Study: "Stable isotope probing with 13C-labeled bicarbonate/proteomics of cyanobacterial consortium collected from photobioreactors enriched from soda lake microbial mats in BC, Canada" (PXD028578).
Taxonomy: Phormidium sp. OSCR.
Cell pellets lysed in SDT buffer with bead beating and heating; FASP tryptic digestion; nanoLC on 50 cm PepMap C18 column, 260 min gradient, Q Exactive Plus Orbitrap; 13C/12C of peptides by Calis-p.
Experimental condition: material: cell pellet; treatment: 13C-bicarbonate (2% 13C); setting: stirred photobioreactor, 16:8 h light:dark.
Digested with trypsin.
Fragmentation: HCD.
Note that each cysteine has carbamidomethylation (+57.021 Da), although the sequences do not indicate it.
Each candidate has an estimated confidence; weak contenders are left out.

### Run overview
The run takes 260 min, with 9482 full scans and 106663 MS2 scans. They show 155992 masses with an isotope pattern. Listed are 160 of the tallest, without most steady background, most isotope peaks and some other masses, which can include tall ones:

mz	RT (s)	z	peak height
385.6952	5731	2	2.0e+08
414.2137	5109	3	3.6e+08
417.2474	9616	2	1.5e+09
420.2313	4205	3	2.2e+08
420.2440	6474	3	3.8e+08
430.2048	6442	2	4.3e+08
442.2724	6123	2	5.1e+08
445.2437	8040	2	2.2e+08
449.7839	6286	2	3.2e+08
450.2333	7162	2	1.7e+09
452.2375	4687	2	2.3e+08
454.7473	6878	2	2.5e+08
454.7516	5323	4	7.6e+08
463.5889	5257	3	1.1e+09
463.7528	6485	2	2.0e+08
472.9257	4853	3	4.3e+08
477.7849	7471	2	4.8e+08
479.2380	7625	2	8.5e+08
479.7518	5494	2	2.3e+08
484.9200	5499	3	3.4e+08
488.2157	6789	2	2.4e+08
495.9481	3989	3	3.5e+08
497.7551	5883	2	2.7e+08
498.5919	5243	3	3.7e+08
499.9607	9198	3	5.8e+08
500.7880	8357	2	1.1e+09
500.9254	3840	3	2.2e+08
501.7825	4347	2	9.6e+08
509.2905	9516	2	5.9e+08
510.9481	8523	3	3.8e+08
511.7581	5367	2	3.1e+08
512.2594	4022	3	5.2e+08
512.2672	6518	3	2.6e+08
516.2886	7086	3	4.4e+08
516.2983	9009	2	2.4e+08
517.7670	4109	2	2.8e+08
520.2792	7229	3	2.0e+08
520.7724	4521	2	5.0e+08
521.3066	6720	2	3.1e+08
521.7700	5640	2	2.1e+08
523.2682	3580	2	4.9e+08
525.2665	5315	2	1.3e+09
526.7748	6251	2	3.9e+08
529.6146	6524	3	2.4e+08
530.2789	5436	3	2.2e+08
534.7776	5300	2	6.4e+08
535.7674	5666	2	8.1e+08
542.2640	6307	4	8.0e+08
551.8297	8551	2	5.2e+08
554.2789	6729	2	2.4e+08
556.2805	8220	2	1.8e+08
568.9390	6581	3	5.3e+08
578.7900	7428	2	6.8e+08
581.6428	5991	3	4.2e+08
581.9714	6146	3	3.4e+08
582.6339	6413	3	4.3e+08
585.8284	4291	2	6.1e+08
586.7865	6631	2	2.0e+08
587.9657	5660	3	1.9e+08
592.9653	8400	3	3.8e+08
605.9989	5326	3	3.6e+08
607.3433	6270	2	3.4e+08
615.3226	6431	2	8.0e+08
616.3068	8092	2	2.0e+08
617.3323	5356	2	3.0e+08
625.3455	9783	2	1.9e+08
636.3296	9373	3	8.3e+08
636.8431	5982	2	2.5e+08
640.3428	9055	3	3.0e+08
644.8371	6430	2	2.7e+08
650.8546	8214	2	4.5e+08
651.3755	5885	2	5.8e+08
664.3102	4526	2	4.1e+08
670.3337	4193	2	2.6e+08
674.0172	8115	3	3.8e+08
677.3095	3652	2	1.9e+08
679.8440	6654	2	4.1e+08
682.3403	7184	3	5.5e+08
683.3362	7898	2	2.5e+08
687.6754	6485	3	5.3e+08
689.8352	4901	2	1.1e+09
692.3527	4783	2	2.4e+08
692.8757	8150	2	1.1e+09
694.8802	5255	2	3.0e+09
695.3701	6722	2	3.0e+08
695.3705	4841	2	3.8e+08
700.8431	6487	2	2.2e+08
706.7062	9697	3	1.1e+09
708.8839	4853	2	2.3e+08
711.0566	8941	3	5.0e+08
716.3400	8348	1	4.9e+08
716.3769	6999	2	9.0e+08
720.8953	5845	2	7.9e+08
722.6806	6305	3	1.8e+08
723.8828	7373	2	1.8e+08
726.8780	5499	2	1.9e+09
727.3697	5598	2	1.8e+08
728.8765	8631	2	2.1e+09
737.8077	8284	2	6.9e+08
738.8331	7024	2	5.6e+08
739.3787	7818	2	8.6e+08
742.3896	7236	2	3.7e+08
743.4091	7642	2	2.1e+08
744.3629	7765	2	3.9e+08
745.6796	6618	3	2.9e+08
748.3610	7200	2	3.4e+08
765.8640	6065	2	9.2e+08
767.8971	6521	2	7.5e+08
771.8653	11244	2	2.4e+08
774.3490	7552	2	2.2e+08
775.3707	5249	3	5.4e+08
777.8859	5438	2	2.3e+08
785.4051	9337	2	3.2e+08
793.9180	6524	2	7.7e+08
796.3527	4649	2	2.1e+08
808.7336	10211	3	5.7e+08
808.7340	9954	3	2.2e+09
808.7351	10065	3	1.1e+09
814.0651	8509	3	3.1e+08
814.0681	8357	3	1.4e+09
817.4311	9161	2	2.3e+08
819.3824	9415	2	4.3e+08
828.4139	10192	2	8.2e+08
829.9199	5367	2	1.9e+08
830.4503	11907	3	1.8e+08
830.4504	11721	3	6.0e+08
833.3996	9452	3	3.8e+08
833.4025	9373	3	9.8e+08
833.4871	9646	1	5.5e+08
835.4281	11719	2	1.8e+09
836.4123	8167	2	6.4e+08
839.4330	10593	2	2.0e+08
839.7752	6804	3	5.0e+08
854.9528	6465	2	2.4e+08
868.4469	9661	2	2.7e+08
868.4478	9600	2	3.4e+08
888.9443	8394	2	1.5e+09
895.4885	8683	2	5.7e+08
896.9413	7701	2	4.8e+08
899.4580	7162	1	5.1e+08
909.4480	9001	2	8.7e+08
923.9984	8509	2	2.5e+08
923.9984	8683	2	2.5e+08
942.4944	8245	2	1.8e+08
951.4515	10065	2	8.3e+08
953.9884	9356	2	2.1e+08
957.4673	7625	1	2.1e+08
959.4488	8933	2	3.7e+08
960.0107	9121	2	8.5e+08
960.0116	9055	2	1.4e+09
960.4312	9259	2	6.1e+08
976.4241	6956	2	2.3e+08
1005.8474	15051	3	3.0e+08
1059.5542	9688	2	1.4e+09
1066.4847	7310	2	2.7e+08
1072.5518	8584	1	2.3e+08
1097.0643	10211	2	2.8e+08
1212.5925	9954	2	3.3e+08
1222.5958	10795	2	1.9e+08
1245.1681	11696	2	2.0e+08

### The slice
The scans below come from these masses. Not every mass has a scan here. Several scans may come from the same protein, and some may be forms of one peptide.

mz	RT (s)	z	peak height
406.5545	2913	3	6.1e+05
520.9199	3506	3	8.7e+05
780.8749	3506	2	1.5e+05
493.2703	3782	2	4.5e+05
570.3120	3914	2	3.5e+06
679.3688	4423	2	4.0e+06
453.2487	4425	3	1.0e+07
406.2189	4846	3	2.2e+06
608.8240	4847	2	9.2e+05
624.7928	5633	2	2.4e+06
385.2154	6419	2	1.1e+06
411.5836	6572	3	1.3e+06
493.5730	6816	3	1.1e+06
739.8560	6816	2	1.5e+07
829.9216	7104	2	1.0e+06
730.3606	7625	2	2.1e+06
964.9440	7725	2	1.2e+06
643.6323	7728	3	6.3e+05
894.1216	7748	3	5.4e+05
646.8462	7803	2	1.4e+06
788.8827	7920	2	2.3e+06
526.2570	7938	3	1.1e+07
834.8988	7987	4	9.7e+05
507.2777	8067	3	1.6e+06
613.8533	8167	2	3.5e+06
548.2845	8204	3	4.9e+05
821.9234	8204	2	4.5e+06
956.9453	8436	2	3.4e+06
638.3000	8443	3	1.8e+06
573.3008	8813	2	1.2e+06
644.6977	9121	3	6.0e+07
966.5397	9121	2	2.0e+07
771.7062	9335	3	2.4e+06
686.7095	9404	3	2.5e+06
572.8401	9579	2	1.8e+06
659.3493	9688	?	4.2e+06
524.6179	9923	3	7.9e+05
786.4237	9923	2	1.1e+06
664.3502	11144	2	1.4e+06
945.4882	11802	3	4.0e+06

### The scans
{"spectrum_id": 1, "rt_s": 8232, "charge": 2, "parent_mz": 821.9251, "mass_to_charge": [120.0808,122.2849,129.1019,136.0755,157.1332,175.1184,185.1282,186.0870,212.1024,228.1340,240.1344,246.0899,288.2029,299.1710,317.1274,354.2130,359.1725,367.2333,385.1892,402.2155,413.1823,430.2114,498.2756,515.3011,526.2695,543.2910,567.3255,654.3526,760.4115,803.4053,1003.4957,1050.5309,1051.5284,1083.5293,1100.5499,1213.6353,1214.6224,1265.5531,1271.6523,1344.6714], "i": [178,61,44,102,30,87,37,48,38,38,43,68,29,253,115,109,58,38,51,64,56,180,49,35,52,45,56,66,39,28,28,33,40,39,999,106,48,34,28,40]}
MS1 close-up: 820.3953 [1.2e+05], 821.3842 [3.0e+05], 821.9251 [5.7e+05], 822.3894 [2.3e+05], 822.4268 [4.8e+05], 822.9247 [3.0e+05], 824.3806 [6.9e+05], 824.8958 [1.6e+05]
Match: IANMLPNEQVNMIR (confidence 99%)
Fragment annotation:
- 157.1332: a2
- 175.1184: y1
- 185.1282: b2
- 186.0870: internal AN
- 212.1024: internal PN
- 228.1340: internal QV
- 246.0899: internal NM
- 288.2029: y2
- 299.1710: b3
- 317.1274: internal ANM
- 359.1725: internal NML
- 402.2155: y3-NH3
- 413.1823: b4-NH3
- 430.2114: b4
- 515.3011: a5
- 526.2695: b5-NH3
- 543.2910: b5
- 760.4115: y6
- 1003.4957: y8
- 1083.5293: y9-NH3
- 1100.5499: y9
- 1213.6353: y10
- 1344.6714: y11

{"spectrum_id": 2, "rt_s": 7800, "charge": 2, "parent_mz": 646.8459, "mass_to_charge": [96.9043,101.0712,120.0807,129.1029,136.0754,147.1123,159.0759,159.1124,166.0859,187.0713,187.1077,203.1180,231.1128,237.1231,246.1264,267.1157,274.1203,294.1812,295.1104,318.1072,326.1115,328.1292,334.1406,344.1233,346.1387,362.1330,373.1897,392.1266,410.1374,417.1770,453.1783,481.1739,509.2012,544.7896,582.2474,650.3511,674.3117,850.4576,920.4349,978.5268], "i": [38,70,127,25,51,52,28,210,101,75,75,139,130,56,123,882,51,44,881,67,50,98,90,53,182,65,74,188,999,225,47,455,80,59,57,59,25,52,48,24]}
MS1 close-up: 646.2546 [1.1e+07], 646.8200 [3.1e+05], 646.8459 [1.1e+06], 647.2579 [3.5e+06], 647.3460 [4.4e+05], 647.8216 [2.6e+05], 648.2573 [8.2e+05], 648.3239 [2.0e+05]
Match: SVQQSLLQDFK (confidence 90%)
Fragment annotation:
- 101.0712: immonium Q
- 120.0807: immonium F
- 129.1029: y1-H2O
- 147.1123: y1
- 159.1124: a2
- 187.1077: b2
- 294.1812: y2
- 544.7896: y9-H2O²⁺
- 650.3511: y5
- 978.5268: y8

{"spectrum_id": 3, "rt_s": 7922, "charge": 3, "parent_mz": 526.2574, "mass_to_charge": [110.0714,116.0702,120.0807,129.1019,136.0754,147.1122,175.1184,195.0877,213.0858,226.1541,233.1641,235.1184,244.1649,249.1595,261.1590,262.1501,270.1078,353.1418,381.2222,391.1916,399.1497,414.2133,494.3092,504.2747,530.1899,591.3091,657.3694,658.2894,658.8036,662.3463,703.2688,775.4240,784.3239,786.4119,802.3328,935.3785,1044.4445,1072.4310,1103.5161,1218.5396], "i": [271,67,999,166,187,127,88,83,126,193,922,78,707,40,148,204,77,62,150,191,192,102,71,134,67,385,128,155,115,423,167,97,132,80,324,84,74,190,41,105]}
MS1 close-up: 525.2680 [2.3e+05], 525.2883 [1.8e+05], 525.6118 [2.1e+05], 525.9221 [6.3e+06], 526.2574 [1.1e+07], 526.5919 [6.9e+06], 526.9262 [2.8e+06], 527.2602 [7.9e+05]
Match: GHTYEDVLASIESR (confidence 99%)
Fragment annotation:
- 110.0714: immonium H
- 136.0754: immonium Y
- 175.1184: y1
- 195.0877: b2
- 262.1501: y2
- 391.1916: y3
- 504.2747: y4
- 591.3091: y5
- 662.3463: y6
- 703.2688: b6
- 775.4240: y7
- 784.3239: b7-H2O
- 802.3328: b7

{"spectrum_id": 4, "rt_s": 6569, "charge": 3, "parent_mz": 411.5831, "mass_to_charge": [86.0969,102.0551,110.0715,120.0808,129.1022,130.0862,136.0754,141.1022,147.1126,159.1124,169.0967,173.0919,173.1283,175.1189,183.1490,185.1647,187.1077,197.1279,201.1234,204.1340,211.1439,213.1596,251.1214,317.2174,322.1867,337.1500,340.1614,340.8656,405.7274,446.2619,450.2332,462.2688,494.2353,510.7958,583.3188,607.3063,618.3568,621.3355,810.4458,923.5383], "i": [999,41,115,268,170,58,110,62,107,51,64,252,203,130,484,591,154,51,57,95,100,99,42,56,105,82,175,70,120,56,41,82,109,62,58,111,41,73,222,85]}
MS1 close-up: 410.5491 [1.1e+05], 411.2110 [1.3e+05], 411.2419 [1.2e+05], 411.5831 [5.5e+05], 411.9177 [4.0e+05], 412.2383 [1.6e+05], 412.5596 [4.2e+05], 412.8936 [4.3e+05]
Match: VIPLGGLHEIGK (confidence 99%)
Fragment annotation:
- 86.0969: immonium L/I
- 102.0551: immonium E
- 110.0715: immonium H
- 129.1022: y1-H2O
- 130.0862: y1-NH3
- 147.1126: y1
- 159.1124: y3²⁺
- 183.1490: internal IP-CO
- 185.1647: a2
- 187.1077: y2-NH3
- 204.1340: y2
- 211.1439: internal IP
- 213.1596: b2
- 317.2174: y3
- 340.8656: y10³⁺
- 405.7274: y8²⁺
- 446.2619: y4
- 462.2688: y9²⁺
- 510.7958: y10²⁺
- 583.3188: y5
- 810.4458: y8
- 923.5383: y9

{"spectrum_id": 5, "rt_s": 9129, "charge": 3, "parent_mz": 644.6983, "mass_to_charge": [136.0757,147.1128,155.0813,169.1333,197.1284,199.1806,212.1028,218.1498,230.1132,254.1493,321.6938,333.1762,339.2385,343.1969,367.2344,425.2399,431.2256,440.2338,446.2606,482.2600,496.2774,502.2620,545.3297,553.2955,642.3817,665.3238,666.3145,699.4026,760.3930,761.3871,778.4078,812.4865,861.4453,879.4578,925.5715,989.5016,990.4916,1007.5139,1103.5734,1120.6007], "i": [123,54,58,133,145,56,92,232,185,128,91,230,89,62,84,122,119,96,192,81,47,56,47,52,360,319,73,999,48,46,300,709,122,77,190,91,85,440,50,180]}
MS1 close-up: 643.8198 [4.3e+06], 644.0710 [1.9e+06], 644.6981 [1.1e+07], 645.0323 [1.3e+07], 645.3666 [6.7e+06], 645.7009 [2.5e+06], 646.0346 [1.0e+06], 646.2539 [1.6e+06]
Match: KTNTGYITQIIGPVIDAK (confidence 99%)
Fragment annotation:
- 136.0757: immonium Y
- 147.1128: y1
- 155.0813: internal GP
- 169.1333: internal PV-CO
- 197.1284: internal PV
- 212.1028: internal TQ-H2O
- 218.1498: y2
- 230.1132: internal TQ
- 254.1493: internal GPV
- 321.6938: y6²⁺
- 333.1762: y3
- 343.1969: internal ITQ
- 367.2344: internal IGPV
- 425.2399: internal PVID
- 431.2256: b8-H2O²⁺
- 440.2338: b8²⁺
- 446.2606: y4
- 496.2774: internal PVIDA
- 502.2620: b5
- 545.3297: y5
- 642.3817: y6
- 665.3238: b6
- 699.4026: y7
- 760.3930: b7-H2O
- 761.3871: b7-NH3
- 778.4078: b7
- 812.4865: y8
- 861.4453: b8-H2O
- 879.4578: b8
- 925.5715: y9
- 989.5016: b9-H2O
- 990.4916: b9-NH3
- 1007.5139: b9
- 1103.5734: b10-NH3
- 1120.6007: b10

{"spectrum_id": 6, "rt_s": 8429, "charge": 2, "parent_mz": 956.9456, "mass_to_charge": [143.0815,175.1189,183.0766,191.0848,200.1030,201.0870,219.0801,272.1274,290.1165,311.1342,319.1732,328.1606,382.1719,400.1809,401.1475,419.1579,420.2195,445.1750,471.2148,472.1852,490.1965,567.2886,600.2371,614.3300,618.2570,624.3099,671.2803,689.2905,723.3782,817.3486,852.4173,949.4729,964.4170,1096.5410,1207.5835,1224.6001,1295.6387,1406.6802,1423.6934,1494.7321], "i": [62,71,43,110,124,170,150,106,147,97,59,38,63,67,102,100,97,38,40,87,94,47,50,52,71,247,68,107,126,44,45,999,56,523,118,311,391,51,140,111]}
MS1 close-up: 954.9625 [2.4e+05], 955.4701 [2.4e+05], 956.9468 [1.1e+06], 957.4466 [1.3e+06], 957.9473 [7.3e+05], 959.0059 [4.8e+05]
Match: SMAEAQAQFPEVGFTGSR (confidence 99%)
Fragment annotation:
- 175.1189: y1
- 183.0766: internal AE-H2O
- 191.0848: a2
- 200.1030: internal AQ
- 201.0870: internal AE
- 219.0801: b2
- 290.1165: b3
- 319.1732: y3
- 328.1606: internal QAQ
- 400.1809: internal AEAQ
- 401.1475: b4-H2O
- 419.1579: b4
- 420.2195: y4
- 472.1852: b5-H2O
- 490.1965: b5
- 567.2886: y5
- 618.2570: b6
- 624.3099: y6
- 671.2803: b7-H2O
- 689.2905: b7
- 723.3782: y7
- 817.3486: b8
- 852.4173: y8
- 949.4729: y9
- 964.4170: b9
- 1096.5410: y10
- 1207.5835: y11-NH3
- 1224.6001: y11
- 1295.6387: y12
- 1406.6802: y13-NH3
- 1423.6934: y13
- 1494.7321: y14

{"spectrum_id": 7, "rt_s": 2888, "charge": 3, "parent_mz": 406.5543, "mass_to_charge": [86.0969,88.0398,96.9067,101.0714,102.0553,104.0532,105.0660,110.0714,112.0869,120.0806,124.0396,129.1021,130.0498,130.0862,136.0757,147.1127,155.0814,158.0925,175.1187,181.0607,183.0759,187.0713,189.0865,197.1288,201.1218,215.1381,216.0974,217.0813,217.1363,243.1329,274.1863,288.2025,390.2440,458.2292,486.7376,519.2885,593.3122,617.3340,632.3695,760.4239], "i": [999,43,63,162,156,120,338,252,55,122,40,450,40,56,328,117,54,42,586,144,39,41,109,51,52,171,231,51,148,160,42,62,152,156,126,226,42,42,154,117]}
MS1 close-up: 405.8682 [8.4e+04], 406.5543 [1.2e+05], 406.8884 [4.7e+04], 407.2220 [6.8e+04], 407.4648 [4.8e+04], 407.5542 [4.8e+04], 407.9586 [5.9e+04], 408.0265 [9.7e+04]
Match: SQIEQIESKR (confidence 95%)
Fragment annotation:
- 86.0969: immonium L/I
- 101.0714: immonium Q
- 102.0553: immonium E
- 112.0869: immonium R-NH3
- 158.0925: y1-NH3
- 175.1187: y1
- 189.0865: internal ES-CO
- 215.1381: internal IE-CO
- 216.0974: b2
- 217.0813: internal ES
- 243.1329: internal IE
- 390.2440: y3
- 458.2292: b4
- 519.2885: y4
- 632.3695: y5
- 760.4239: y6

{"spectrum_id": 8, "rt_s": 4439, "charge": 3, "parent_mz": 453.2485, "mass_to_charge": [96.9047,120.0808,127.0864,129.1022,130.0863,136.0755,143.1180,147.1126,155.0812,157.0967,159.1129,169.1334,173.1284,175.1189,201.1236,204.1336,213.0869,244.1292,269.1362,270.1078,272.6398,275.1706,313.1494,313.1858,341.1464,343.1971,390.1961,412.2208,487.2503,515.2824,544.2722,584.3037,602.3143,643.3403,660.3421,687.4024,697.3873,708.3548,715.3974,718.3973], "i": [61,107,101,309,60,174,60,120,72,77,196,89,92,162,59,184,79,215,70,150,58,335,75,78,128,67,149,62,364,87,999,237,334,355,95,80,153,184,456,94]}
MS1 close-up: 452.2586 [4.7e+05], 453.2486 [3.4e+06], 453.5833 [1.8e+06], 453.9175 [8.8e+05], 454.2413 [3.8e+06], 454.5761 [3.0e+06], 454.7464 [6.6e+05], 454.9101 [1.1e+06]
Match: KDVTASLVGPDAGK (confidence 99%)
Fragment annotation:
- 127.0864: internal GP-CO
- 129.1022: y1-H2O
- 130.0863: y1-NH3
- 147.1126: y1
- 155.0812: internal GP
- 157.0967: internal VG
- 173.1284: internal VT-CO
- 201.1236: internal VT
- 204.1336: y2
- 213.0869: internal PD
- 244.1292: b2
- 270.1078: internal GPD
- 272.6398: y6²⁺
- 275.1706: y3
- 341.1464: internal GPDA
- 343.1971: b3
- 390.1961: y4
- 487.2503: y5
- 515.2824: b5
- 544.2722: y6
- 584.3037: b6-H2O
- 602.3143: b6
- 643.3403: y7
- 687.4024: a7
- 697.3873: b7-H2O
- 715.3974: b7

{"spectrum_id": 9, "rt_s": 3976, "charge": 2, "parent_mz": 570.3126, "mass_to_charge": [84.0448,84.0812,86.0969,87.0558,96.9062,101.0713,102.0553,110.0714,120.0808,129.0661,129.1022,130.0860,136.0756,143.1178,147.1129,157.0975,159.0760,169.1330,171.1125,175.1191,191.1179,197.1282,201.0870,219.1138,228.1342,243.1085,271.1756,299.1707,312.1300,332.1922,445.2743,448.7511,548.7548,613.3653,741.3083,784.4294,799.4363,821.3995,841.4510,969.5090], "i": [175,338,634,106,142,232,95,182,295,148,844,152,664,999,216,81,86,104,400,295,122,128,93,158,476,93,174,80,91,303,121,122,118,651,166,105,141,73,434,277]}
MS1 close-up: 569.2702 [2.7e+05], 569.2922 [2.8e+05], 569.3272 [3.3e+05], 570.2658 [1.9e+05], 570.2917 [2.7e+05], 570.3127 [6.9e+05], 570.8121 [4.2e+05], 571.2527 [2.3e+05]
Match: GLGAGGNPAIGQK (confidence 99%)
Protein: Cell division protein FtsZ (ftsZ, K9VQK8, Phormidium nigroviride)
Fragment annotation:
- 84.0448: immonium Q-NH3
- 84.0812: immonium K-NH3
- 86.0969: immonium L/I
- 87.0558: immonium N
- 101.0713: immonium Q
- 129.0661: internal GA
- 129.1022: y1-H2O
- 130.0860: y1-NH3
- 143.1178: a2
- 147.1129: y1
- 171.1125: b2
- 228.1342: b3
- 243.1085: internal GAGG
- 271.1756: a4
- 299.1707: b4
- 332.1922: y3
- 445.2743: y4
- 613.3653: y6
- 784.4294: y8
- 841.4510: y9
- 969.5090: y11

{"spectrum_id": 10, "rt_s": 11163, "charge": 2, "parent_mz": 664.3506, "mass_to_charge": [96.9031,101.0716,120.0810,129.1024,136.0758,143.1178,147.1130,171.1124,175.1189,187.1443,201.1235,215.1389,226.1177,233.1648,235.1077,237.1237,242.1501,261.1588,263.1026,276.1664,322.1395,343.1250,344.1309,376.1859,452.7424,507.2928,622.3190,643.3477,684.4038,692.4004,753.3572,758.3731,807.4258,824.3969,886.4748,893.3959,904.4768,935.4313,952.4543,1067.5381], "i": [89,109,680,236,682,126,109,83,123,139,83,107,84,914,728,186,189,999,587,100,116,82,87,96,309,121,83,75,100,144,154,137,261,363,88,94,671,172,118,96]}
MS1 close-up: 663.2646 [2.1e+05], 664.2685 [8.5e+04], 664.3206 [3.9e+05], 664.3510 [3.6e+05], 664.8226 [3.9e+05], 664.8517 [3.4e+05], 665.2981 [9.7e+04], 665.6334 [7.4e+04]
Match: LFYPN(+0.98)GFLLDK (confidence 99%)
Fragment annotation:
- 120.0810: immonium F
- 129.1024: y1-H2O
- 136.0758: immonium Y
- 147.1130: y1
- 233.1648: a2
- 261.1588: b2
- 452.7424: y8²⁺
- 643.3477: internal PN(+0.98)GFLL
- 692.4004: y6
- 807.4258: y7
- 886.4748: y8-H2O
- 904.4768: y8
- 1067.5381: y9

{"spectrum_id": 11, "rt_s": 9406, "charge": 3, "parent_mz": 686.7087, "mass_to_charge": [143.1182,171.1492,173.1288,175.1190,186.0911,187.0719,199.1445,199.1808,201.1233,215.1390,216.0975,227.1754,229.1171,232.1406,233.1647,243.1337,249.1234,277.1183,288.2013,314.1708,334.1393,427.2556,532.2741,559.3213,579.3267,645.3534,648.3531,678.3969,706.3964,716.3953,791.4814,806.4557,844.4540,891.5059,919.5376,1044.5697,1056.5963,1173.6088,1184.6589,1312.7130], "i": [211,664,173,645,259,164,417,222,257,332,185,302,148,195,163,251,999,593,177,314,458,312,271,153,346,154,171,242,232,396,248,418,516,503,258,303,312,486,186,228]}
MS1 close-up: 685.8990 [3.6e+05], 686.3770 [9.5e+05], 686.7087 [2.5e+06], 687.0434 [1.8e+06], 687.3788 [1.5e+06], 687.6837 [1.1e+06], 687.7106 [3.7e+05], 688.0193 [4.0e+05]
Match: no peptide assigned

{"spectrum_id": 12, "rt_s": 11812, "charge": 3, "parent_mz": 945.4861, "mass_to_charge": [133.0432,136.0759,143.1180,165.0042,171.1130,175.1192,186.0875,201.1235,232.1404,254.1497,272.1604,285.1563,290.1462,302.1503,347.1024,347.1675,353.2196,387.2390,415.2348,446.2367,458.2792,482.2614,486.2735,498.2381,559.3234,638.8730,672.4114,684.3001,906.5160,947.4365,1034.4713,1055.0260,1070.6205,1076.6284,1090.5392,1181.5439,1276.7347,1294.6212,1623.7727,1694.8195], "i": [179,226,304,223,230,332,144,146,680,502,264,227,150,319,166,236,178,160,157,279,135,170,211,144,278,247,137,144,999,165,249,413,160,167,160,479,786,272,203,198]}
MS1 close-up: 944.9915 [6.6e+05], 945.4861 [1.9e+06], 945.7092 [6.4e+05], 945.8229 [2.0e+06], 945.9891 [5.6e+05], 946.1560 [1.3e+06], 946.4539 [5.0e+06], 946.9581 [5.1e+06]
Match: GITVNAVAPGFIATDMTDDLKSDEILK (confidence 60%)
Fragment annotation:
- 143.1180: a2
- 171.1130: b2
- 254.1497: b3-H2O
- 272.1604: b3
- 285.1563: internal VNA
- 302.1503: internal PGF
- 353.2196: b4-H2O
- 415.2348: internal PGFI
- 486.2735: internal PGFIA
- 1055.0260: y19²⁺
- 1090.5392: y20²⁺
- 1623.7727: y14
- 1694.8195: y15
Probably mixed in: YVTYAIFSGDASVLDDR, 2+, precursor 946.46. Ions: y1 175.1192, y2 290.1462, y9 947.4365, y10 1034.4713, y11 1181.5439, y12 1294.6212

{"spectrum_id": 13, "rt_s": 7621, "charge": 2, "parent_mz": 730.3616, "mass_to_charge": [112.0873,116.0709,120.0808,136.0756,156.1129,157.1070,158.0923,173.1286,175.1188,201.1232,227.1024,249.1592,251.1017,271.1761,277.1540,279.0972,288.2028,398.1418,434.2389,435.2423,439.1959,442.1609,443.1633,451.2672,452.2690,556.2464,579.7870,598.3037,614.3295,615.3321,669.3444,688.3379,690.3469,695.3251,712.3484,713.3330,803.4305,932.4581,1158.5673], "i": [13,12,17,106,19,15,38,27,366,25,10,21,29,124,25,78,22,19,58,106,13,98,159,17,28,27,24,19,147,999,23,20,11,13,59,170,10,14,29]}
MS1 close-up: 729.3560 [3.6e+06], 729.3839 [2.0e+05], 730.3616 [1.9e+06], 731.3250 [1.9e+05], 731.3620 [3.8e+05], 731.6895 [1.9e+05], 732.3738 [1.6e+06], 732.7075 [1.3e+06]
Match: SLTPEELELASDR (confidence 90%)
Fragment annotation:
- 112.0873: immonium R-NH3
- 157.1070: y1-H2O
- 158.0923: y1-NH3
- 173.1286: a2
- 175.1188: y1
- 201.1232: b2
- 579.7870: y10²⁺
- 690.3469: y6
- 803.4305: y7
- 932.4581: y8
- 1158.5673: y10

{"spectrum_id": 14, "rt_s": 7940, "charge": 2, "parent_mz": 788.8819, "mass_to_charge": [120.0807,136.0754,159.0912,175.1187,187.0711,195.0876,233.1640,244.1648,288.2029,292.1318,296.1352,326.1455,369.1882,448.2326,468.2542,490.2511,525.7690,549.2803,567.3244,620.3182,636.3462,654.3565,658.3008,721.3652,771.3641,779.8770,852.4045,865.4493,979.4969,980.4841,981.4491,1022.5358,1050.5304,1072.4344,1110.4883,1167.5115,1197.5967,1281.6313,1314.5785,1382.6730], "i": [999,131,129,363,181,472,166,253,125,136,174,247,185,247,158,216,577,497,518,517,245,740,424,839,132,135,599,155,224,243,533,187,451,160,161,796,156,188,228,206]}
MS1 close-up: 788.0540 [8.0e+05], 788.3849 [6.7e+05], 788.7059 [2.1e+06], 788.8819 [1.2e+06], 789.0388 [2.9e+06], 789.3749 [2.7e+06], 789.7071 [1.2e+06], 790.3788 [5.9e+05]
Match: GHTYEDVLASIESR (confidence 90%)
Fragment annotation:
- 136.0754: immonium Y
- 175.1187: y1
- 195.0876: b2
- 296.1352: b3
- 779.8770: precursor-H2O²⁺
- 1281.6313: y11
- 1382.6730: y12
Probably mixed in: RPDVVSPGGNAFGEEMTATCLR, 3+, precursor 788.71. Ions: y2 288.2029, b3 369.1882, y3 448.2326, b4 468.2542, y4 549.2803, b5 567.3244, y5 620.3182, b6 654.3565, y6 721.3652, y7 852.4045, b9 865.4493, b10 979.4969, y8 981.4491, b11 1050.5304, y9 1110.4883, y10 1167.5115, b12 1197.5967, y11 1314.5785

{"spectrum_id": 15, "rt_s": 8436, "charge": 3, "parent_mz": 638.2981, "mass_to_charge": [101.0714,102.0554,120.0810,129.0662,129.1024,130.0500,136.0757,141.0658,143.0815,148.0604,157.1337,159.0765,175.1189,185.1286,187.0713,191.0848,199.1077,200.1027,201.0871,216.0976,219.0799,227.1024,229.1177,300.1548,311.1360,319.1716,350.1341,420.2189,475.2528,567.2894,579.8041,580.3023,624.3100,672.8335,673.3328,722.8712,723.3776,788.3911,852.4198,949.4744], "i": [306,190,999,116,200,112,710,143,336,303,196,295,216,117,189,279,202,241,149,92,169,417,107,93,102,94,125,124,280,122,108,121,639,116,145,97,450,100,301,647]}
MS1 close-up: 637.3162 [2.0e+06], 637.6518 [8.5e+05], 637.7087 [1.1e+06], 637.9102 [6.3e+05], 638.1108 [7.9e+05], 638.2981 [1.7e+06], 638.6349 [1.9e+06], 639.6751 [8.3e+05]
Same neutral mass as scan 6, in a different charge state and at about the same time. The peaks in common include scan 6's y1, y3, y4, y5, y6, y7, y8 and y9.
Match: SMAEAQAQFPEVGFTGSR (confidence 99%)
Fragment annotation:
- 101.0714: immonium Q
- 102.0554: immonium E
- 120.0810: immonium F
- 141.0658: internal TG-H2O
- 159.0765: internal TG
- 175.1189: y1
- 191.0848: a2
- 199.1077: internal PE-CO
- 200.1027: internal AQ
- 201.0871: internal AE
- 219.0799: b2
- 227.1024: internal PE
- 229.1177: internal EV
- 319.1716: y3
- 420.2189: y4
- 567.2894: y5
- 624.3100: y6
- 723.3776: y7
- 852.4198: y8
- 949.4744: y9

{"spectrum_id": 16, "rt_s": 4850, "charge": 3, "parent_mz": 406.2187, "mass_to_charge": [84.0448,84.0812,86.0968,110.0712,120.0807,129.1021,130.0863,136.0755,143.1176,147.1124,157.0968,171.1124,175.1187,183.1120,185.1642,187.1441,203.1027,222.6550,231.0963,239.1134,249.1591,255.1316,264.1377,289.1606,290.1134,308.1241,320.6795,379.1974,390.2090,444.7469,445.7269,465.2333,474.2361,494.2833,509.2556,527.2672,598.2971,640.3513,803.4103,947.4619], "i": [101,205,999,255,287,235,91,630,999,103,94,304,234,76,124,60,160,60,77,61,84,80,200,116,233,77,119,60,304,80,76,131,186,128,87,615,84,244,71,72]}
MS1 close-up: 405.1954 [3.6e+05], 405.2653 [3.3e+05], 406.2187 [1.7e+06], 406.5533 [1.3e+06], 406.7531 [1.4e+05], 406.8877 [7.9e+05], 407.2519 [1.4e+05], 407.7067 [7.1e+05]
Match: GLVGSYIHTGGR (confidence 99%)
Protein: Elongation factor Ts (tsf, K9VNH5, Phormidium nigroviride)
Fragment annotation:
- 86.0968: immonium L/I
- 110.0712: immonium H
- 129.1021: internal VG-CO
- 136.0755: immonium Y
- 143.1176: a2
- 157.0968: internal VG
- 171.1124: b2
- 175.1187: y1
- 239.1134: internal HT
- 255.1316: y5-H2O²⁺
- 264.1377: y5²⁺
- 289.1606: y3
- 290.1134: internal GSY-H2O
- 308.1241: internal GSY
- 320.6795: y6²⁺
- 390.2090: y4
- 445.7269: y8²⁺
- 465.2333: y9-H2O²⁺
- 474.2361: y9²⁺
- 509.2556: y5-H2O
- 527.2672: y5
- 640.3513: y6
- 803.4103: y7
- 947.4619: y9

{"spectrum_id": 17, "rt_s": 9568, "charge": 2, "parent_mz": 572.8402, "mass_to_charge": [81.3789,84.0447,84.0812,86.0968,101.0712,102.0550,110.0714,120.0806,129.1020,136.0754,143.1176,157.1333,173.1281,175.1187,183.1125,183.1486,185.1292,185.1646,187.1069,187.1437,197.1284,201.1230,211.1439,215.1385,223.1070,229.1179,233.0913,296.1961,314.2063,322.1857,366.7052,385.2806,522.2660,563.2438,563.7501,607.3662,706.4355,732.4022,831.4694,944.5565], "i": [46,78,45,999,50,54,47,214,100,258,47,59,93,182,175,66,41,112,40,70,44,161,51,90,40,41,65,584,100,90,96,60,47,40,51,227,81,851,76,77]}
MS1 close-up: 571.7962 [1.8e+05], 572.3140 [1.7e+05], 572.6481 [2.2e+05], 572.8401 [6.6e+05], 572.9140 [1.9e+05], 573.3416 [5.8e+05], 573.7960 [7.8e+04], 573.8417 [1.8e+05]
Match: VTLVPVAE(+14.02)FR (confidence 45%)
Fragment annotation:
- 86.0968: immonium L/I
- 120.0806: immonium F
- 173.1281: a2
- 175.1187: y1
- 183.1125: b2-H2O
- 187.1437: internal TL-CO
- 197.1284: internal VP
- 201.1230: b2
- 215.1385: internal TL
- 296.1961: b3-H2O
- 314.2063: b3
- 322.1857: y2
- 366.7052: y6²⁺
- 732.4022: y6
- 831.4694: y7
- 944.5565: y8

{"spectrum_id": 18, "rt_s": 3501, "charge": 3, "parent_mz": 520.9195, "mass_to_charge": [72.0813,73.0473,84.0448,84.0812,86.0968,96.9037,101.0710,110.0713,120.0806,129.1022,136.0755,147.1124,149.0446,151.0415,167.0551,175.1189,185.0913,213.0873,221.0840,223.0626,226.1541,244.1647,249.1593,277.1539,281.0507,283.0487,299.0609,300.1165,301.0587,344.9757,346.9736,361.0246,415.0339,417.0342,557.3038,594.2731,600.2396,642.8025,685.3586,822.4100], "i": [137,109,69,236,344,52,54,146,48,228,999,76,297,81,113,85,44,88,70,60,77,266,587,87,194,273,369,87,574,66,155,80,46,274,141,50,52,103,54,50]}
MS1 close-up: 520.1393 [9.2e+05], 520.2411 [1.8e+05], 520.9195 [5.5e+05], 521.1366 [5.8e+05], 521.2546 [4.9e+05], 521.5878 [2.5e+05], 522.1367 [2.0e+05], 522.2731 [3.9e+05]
Match: YLPDSYHQGAANPK (confidence 99%)
Fragment annotation:
- 84.0448: immonium Q-NH3
- 84.0812: immonium K-NH3
- 86.0968: immonium L/I
- 101.0710: immonium Q
- 110.0713: immonium H
- 129.1022: y1-H2O
- 136.0755: immonium Y
- 147.1124: y1
- 185.0913: internal PD-CO
- 213.0873: internal PD
- 226.1541: y2-H2O
- 244.1647: y2
- 249.1593: a2
- 277.1539: b2
- 300.1165: internal PDS
- 557.3038: y6
- 594.2731: y11²⁺
- 600.2396: internal PDSYH
- 642.8025: y12²⁺
- 685.3586: y7
- 822.4100: y8

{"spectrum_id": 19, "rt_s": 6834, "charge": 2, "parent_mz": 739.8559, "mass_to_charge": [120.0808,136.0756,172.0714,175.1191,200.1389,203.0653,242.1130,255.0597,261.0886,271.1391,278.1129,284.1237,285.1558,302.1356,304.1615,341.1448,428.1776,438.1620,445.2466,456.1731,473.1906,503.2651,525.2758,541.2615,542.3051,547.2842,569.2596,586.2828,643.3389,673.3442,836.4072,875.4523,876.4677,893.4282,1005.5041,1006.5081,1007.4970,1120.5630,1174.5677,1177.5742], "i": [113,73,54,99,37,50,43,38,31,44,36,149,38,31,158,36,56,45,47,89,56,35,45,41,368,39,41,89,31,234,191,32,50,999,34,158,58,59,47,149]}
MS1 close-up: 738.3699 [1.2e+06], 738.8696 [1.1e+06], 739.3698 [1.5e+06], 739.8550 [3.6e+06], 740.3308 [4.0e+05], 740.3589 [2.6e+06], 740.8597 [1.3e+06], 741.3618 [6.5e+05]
Match: DSVGNIGFM(+15.99)PAQAR (confidence 99%)
Fragment annotation:
- 120.0808: immonium F
- 172.0714: internal GN
- 175.1191: y1
- 203.0653: b2
- 271.1391: internal VGN
- 284.1237: b3-H2O
- 285.1558: internal GNI
- 302.1356: b3
- 341.1448: b4-H2O
- 445.2466: y4
- 456.1731: b5-NH3
- 473.1906: b5
- 525.2758: y5-NH3
- 542.3051: y5
- 569.2596: b6-NH3
- 586.2828: b6
- 673.3442: y13-H2O²⁺
- 836.4072: y7
- 893.4282: y8
- 1006.5081: y9
- 1120.5630: y10
- 1177.5742: y11

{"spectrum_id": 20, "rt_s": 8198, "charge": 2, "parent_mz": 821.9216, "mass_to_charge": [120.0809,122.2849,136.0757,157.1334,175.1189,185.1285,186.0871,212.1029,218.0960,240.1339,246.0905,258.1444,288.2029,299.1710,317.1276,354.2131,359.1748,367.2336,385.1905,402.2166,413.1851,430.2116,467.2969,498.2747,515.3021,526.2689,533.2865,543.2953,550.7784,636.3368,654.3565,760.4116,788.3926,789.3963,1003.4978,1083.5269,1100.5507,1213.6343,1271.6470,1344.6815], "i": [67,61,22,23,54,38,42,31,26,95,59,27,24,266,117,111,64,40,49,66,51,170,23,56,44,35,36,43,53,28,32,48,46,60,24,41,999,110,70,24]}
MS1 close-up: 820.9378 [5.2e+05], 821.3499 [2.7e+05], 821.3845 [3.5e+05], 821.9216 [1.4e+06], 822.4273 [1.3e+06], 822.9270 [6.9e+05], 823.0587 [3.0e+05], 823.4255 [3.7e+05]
The same precursor as scan 1. Recurring here: that scan's b5, y1, y2, y6, y8, y9, y10 and y11.
Match: IANMLPNEQVNMIR (confidence 99%)
Fragment annotation:
- 157.1334: a2
- 175.1189: y1
- 185.1285: b2
- 186.0871: internal AN
- 212.1029: internal PN
- 218.0960: internal NM-CO
- 246.0905: internal NM
- 288.2029: y2
- 299.1710: b3
- 317.1276: internal ANM
- 359.1748: internal NML
- 402.2166: y3-NH3
- 413.1851: b4-NH3
- 430.2116: b4
- 515.3021: a5
- 526.2689: b5-NH3
- 533.2865: y4
- 543.2953: b5
- 550.7784: y9²⁺
- 760.4116: y6
- 1003.4978: y8
- 1083.5269: y9-NH3
- 1100.5507: y9
- 1213.6343: y10
- 1344.6815: y11

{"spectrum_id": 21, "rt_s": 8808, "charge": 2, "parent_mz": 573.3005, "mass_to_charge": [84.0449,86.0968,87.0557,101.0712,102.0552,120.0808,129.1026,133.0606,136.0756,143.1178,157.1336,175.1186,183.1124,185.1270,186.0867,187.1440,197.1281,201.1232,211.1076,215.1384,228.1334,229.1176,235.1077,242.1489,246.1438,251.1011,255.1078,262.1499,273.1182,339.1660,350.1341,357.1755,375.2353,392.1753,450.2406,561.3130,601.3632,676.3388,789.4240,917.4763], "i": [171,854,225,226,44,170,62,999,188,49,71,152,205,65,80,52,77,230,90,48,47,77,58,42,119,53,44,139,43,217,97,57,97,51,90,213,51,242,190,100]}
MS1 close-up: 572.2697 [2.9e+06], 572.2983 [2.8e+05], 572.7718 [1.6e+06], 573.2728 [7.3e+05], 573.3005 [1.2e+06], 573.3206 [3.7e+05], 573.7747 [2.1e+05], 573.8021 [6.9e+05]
Match: EVQLDWLSR (confidence 99%)
Fragment annotation:
- 84.0449: immonium E-H2O
- 86.0968: immonium L/I
- 101.0712: immonium Q
- 102.0552: a1
- 175.1186: y1
- 201.1232: a2
- 211.1076: b2-H2O
- 228.1334: internal VQ
- 229.1176: b2
- 242.1489: internal QL
- 262.1499: y2
- 339.1660: b3-H2O
- 357.1755: b3
- 375.2353: y3
- 450.2406: y7-H2O²⁺
- 561.3130: y4
- 676.3388: y5
- 789.4240: y6
- 917.4763: y7

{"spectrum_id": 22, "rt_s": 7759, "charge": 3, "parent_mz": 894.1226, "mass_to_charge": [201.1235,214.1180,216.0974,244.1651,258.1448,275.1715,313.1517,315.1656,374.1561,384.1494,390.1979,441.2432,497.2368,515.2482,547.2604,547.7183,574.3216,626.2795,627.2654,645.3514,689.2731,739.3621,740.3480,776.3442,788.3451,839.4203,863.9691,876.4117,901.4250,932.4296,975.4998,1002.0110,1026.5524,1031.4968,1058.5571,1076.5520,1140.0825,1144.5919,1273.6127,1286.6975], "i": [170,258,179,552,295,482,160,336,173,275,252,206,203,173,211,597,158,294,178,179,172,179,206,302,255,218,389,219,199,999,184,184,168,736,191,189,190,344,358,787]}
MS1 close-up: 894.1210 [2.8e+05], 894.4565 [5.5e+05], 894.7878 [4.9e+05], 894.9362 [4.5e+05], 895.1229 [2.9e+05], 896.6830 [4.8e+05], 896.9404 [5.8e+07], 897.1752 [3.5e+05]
Match: GGVTSYLEM(+15.99)PNTKPLTTTQAALDQK (confidence 99%)
Fragment annotation:
- 214.1180: b3
- 258.1448: y2-NH3
- 275.1715: y2
- 313.1517: internal PNT
- 315.1656: b4
- 390.1979: y3
- 441.2432: internal PNTK
- 547.2604: b6-H2O
- 574.3216: y5
- 645.3514: y6
- 863.9691: y16²⁺
- 975.4998: y9
- 1002.0110: y18²⁺
- 1026.5524: y19-CH4SO²⁺
- 1058.5571: y19²⁺
- 1076.5520: y10
- 1140.0825: y20²⁺
- 1286.6975: y12

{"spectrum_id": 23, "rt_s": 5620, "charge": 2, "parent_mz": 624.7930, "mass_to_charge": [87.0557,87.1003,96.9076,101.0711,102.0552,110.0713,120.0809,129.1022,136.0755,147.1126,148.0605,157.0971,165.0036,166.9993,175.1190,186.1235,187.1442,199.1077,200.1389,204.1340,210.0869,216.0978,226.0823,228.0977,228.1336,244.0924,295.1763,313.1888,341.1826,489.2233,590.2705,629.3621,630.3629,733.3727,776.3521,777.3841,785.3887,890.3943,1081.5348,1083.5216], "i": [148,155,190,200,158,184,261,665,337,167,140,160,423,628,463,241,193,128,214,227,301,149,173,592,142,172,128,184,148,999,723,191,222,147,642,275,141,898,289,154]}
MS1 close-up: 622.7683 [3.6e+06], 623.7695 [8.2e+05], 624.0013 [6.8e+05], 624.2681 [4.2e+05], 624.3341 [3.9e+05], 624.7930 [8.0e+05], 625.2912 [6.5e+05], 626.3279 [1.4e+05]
Match: GSTINWTPCGR (confidence 99%)
Fragment annotation:
- 87.0557: immonium N
- 175.1190: y1
- 228.0977: b3-H2O
- 341.1826: b4-H2O
- 489.2233: y4
- 590.2705: y5
- 776.3521: y6
- 890.3943: y7

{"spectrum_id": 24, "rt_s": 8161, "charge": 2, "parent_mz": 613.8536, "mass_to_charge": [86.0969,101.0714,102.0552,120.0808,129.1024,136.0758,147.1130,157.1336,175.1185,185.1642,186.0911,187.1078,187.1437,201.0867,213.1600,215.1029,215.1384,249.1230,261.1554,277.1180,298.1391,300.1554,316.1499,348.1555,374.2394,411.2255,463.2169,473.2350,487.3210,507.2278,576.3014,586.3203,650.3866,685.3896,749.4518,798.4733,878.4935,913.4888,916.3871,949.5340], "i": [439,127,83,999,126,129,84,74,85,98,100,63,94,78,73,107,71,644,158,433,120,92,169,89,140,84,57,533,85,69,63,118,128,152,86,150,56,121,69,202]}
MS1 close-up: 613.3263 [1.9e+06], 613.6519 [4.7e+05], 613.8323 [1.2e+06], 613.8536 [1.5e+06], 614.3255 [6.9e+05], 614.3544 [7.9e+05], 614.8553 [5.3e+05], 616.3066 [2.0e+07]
Match: VDTLIVIPNDK (confidence 98%)
Protein: Cell division protein FtsZ (ftsZ, K9VQK8, Phormidium nigroviride)
Fragment annotation:
- 86.0969: immonium L/I
- 129.1024: y1-H2O
- 147.1130: y1
- 187.1078: a2
- 215.1029: b2
- 298.1391: b3-H2O
- 316.1499: b3
- 411.2255: b4-H2O
- 473.2350: y4
- 586.3203: y5
- 685.3896: y6
- 798.4733: y7
Probably mixed in: FEAEVYILNK, 2+, precursor 613.33. Ions: y2 261.1554, b2 277.1180, b3 348.1555, y3 374.2394, y4 487.3210, y5 650.3866, y6 749.4518, y7 878.4935, y8 949.5340

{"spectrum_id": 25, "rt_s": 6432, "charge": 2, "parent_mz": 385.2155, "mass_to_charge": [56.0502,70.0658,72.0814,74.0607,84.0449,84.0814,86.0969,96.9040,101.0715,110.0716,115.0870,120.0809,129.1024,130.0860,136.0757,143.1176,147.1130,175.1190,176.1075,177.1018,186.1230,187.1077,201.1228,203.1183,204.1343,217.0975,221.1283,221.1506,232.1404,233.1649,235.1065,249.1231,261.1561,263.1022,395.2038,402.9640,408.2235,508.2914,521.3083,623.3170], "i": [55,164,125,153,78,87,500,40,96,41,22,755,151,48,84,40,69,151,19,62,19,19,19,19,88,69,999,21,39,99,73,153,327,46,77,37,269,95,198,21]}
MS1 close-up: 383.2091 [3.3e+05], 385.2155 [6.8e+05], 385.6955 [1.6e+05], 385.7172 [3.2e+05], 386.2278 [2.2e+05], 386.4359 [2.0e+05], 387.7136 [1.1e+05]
Match: TFIFGGK (confidence 99%)
Protein: Alpha-1,4 glucan phosphorylase (NIES30_16715, A0A1U7J2D3, Phormidium tenue)
Fragment annotation:
- 74.0607: a1
- 84.0814: immonium K-NH3
- 86.0969: immonium L/I
- 120.0809: immonium F
- 129.1024: y1-H2O
- 130.0860: y1-NH3
- 147.1130: y1
- 186.1230: y2-H2O
- 187.1077: y2-NH3
- 204.1343: y2
- 221.1283: a2
- 249.1231: b2
- 261.1561: y3
- 408.2235: y4
- 521.3083: y5
- 623.3170: b6

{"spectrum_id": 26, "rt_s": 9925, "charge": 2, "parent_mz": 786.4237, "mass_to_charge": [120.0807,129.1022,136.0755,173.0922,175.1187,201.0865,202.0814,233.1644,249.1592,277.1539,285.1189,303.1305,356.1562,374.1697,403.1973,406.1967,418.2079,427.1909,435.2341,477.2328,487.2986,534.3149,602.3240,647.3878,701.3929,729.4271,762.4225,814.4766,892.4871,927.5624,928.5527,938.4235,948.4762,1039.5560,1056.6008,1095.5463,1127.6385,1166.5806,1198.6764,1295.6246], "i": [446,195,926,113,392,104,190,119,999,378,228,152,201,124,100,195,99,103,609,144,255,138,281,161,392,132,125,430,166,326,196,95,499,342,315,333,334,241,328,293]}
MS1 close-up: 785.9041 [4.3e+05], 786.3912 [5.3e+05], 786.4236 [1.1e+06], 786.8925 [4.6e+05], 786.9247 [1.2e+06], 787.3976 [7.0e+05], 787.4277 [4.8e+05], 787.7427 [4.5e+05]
Match: SNTAAAELLVDAIQR (confidence 99%)
Fragment annotation:
- 175.1187: y1
- 202.0814: b2
- 285.1189: b3-H2O
- 303.1305: b3
- 356.1562: b4-H2O
- 374.1697: b4
- 427.1909: b5-H2O
- 487.2986: y4
- 602.3240: y5
- 701.3929: y6
- 814.4766: y7
- 927.5624: y8
- 1056.6008: y9
- 1127.6385: y10
- 1198.6764: y11

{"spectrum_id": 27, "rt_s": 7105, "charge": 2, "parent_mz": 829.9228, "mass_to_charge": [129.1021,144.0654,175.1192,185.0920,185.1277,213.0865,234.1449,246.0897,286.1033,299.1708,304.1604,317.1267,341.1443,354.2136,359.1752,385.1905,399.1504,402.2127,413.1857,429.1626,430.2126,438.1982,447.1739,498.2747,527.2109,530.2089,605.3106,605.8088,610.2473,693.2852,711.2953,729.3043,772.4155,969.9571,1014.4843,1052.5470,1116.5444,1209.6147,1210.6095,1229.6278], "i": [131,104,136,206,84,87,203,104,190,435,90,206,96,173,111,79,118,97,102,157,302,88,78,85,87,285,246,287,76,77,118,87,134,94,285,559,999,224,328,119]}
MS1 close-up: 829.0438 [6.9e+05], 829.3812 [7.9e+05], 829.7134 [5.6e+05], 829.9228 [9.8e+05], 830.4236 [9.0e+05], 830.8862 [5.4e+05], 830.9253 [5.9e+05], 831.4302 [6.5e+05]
Compared with scan 1, this peptide measures about 16.00 Da heavier. Recurring here: scan 1's b2, b3, b4 and y1. Shifted by that mass: scan 1's y9 to 1116.5444, y10 to 1229.6278.
Match: IANMLPNEQVNM(+15.99)IR (confidence 85%)
Fragment annotation:
- 175.1192: y1
- 185.1277: b2
- 299.1708: b3
- 317.1267: internal ANM
- 341.1443: internal PNE
- 359.1752: internal NML
- 413.1857: b4-NH3
- 430.2126: b4
- 1052.5470: y9-CH4SO
- 1116.5444: y9
- 1229.6278: y10

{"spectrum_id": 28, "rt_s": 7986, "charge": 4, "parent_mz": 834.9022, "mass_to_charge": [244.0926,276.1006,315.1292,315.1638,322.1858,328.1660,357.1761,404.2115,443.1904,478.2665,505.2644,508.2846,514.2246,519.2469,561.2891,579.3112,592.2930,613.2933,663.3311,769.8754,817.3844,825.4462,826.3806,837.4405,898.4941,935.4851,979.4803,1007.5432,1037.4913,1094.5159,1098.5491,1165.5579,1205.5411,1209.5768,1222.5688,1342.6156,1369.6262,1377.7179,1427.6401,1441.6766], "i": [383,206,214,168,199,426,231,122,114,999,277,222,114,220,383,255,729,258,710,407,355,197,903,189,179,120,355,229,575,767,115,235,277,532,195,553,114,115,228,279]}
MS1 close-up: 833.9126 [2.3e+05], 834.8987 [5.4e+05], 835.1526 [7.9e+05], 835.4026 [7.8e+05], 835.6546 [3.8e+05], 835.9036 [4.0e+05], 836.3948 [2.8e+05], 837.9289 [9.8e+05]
Match: LVDGAAQAVYNKFPYTTQM(+15.99)QGPNYASTAEGK (confidence 90%)
Fragment annotation:
- 244.0926: internal DGA
- 276.1006: internal QM(+15.99)
- 315.1292: internal DGAA
- 315.1638: y3-H2O
- 404.2115: y4
- 505.2644: y5
- 519.2469: y10²⁺
- 592.2930: y6
- 663.3311: y7
- 825.4462: b9
- 1037.4913: y10
- 1094.5159: y11
- 1205.5411: y12-NH3
- 1222.5688: y12
- 1377.7179: b13

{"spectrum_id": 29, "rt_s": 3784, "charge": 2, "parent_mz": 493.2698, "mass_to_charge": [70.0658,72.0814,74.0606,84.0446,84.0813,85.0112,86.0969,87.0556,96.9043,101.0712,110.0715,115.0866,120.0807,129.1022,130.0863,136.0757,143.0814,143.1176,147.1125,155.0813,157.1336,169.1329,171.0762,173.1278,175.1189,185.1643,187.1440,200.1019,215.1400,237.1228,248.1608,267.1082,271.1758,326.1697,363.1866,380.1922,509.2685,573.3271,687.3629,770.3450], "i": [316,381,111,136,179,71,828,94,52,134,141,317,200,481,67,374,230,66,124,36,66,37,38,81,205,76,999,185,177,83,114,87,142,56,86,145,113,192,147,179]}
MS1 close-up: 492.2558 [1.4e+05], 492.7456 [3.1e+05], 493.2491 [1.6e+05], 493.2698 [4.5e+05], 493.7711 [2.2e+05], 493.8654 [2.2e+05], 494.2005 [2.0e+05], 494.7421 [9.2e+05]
Match: AAGVNPIDTK (confidence 99%)
Fragment annotation:
- 70.0658: immonium P
- 72.0814: immonium V
- 74.0606: immonium T
- 84.0813: immonium K-NH3
- 86.0969: immonium L/I
- 87.0556: immonium N
- 115.0866: a2
- 129.1022: y1-H2O
- 130.0863: y1-NH3
- 143.0814: b2
- 147.1125: y1
- 200.1019: b3
- 248.1608: y2
- 326.1697: internal PID
- 363.1866: y3
- 573.3271: y5
- 687.3629: y6

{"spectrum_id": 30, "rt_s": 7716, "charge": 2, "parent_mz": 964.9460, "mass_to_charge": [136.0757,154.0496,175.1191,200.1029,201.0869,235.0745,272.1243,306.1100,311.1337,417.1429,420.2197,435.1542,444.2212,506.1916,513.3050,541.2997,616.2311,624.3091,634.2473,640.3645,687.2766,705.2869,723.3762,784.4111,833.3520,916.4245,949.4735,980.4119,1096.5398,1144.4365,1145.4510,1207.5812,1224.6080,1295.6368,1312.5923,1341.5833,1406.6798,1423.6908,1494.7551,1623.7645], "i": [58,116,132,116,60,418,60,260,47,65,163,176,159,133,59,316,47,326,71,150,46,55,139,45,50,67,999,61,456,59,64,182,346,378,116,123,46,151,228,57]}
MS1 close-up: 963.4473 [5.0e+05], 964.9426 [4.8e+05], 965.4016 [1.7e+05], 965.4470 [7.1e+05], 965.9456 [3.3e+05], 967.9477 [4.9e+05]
Compared with scan 6, the neutral mass is about 16.00 Da heavier. Shared peaks include that scan's y4, y6, y7, y9, y10, y11, y12 and y13. Shifted by that mass: that scan's b2 to 235.0745, b3 to 306.1100, b4 to 435.1542, b5 to 506.1916, b6 to 634.2473.
Match: SM(+15.99)AEAQAQFPEVGFTGSR (confidence 99%)
Fragment annotation:
- 175.1191: y1
- 200.1029: internal AQ
- 201.0869: internal AE
- 235.0745: b2
- 272.1243: internal AEA
- 306.1100: b3
- 417.1429: b4-H2O
- 420.2197: y4
- 435.1542: b4
- 444.2212: internal AQFP
- 506.1916: b5
- 624.3091: y6
- 634.2473: b6
- 687.2766: b7-H2O
- 705.2869: b7
- 723.3762: y7
- 833.3520: b8
- 949.4735: y9
- 980.4119: b9
- 1096.5398: y10
- 1207.5812: y11-NH3
- 1224.6080: y11
- 1295.6368: y12
- 1406.6798: y13-NH3
- 1423.6908: y13
- 1623.7645: y15

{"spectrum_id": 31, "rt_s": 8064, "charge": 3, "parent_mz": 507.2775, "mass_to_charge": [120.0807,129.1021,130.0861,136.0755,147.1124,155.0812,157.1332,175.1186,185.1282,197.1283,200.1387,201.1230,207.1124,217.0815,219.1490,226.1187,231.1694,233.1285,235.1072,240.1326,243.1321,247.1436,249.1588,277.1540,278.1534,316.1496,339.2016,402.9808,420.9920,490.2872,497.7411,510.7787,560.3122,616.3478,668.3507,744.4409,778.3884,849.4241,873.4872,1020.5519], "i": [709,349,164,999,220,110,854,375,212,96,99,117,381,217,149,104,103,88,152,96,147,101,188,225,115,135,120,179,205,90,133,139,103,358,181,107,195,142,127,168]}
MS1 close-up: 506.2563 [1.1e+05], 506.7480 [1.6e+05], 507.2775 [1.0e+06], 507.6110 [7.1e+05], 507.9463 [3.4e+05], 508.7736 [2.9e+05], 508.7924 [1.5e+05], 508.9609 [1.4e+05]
Match: ALTDVFEKPQLMK (confidence 99%)
Fragment annotation:
- 120.0807: immonium F
- 129.1021: y1-H2O
- 130.0861: y1-NH3
- 147.1124: y1
- 157.1332: a2
- 185.1282: b2
- 278.1534: y2
- 316.1496: internal TDV
- 339.2016: internal PQL
- 510.7787: y8²⁺
- 560.3122: y9²⁺
- 616.3478: y5
- 668.3507: y11²⁺
- 744.4409: y6
- 873.4872: y7
- 1020.5519: y8

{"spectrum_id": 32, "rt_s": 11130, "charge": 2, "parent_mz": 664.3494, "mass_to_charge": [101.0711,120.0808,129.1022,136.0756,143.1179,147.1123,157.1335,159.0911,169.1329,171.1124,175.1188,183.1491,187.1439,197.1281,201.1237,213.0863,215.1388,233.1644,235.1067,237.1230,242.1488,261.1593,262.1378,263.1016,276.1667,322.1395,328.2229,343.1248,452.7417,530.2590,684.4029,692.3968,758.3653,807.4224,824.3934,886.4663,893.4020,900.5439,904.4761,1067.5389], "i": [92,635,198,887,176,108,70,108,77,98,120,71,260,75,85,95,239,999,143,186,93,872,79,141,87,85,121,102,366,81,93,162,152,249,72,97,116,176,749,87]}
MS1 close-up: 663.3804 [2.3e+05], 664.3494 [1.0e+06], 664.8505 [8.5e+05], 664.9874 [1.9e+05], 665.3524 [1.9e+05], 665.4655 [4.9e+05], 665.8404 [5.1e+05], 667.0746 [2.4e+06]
The same precursor as scan 10. Recurring here: that scan's b2, y1, y6, y7, y8, y8²⁺ and y9.
Match: LFYPN(+0.98)GFLLDK (confidence 99%)
Fragment annotation:
- 120.0808: immonium F
- 129.1022: y1-H2O
- 136.0756: immonium Y
- 147.1123: y1
- 213.0863: internal PN(+0.98)
- 233.1644: a2
- 261.1593: b2
- 262.1378: y2
- 452.7417: y8²⁺
- 530.2590: internal PN(+0.98)GFL
- 692.3968: y6
- 807.4224: y7
- 886.4663: y8-H2O
- 904.4761: y8
- 1067.5389: y9

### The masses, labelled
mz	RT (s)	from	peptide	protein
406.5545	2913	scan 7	SQIEQIESKR	-
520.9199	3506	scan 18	YLPDSYHQGAANPK	-
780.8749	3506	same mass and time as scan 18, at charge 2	YLPDSYHQGAANPK	-
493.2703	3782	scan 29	AAGVNPIDTK	-
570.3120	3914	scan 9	GLGAGGNPAIGQK	ftsZ
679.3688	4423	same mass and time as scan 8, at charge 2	KDVTASLVGPDAGK	-
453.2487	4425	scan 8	KDVTASLVGPDAGK	-
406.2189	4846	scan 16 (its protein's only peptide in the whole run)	GLVGSYIHTGGR	tsf (rests on one peptide)
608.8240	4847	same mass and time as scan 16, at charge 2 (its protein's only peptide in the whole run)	GLVGSYIHTGGR	tsf (rests on one peptide)
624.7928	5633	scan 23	GSTINWTPCGR	-
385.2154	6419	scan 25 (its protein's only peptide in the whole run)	TFIFGGK	Alpha-1,4 glucan phosphorylase (A0A1U7J2D3) (rests on one peptide)
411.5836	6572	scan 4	VIPLGGLHEIGK	-
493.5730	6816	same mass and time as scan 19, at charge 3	DSVGNIGFM(+15.99)PAQAR	-
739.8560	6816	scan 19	DSVGNIGFM(+15.99)PAQAR	-
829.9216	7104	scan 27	IANMLPNEQVNM(+15.99)IR	-
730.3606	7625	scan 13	SLTPEELELASDR	-
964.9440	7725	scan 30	SM(+15.99)AEAQAQFPEVGFTGSR	-
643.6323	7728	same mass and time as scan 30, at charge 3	SM(+15.99)AEAQAQFPEVGFTGSR	-
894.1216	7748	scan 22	GGVTSYLEM(+15.99)PNTKPLTTTQAALDQK	-
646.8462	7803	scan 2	SVQQSLLQDFK	-
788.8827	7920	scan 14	GHTYEDVLASIESR	-
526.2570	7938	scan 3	GHTYEDVLASIESR	-
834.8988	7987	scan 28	LVDGAAQAVYNKFPYTTQM(+15.99)QGPNYASTAEGK	-
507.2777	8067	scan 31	ALTDVFEKPQLMK	-
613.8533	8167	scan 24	VDTLIVIPNDK	ftsZ
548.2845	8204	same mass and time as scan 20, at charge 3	IANMLPNEQVNMIR	-
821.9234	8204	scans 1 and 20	IANMLPNEQVNMIR	-
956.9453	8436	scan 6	SMAEAQAQFPEVGFTGSR	-
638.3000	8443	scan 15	SMAEAQAQFPEVGFTGSR	-
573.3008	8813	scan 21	EVQLDWLSR	-
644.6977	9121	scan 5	KTNTGYITQIIGPVIDAK	-
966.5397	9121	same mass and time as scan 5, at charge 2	KTNTGYITQIIGPVIDAK	-
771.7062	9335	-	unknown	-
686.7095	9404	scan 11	unknown	-
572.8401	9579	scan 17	VTLVPVAE(+14.02)FR (only a guess)	-
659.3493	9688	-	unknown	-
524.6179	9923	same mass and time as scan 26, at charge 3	SNTAAAELLVDAIQR	-
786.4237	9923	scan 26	SNTAAAELLVDAIQR	-
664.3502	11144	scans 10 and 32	LFYPN(+0.98)GFLLDK	-
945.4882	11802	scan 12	GITVNAVAPGFIATDMTDDLKSDEILK (uncertain)	-

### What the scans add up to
- Scans 9 and 24: 2 peptides of Cell division protein FtsZ (ftsZ, K9VQK8, Phormidium nigroviride). These scans cover residues 147-159 and 237-247 of its 454 residues.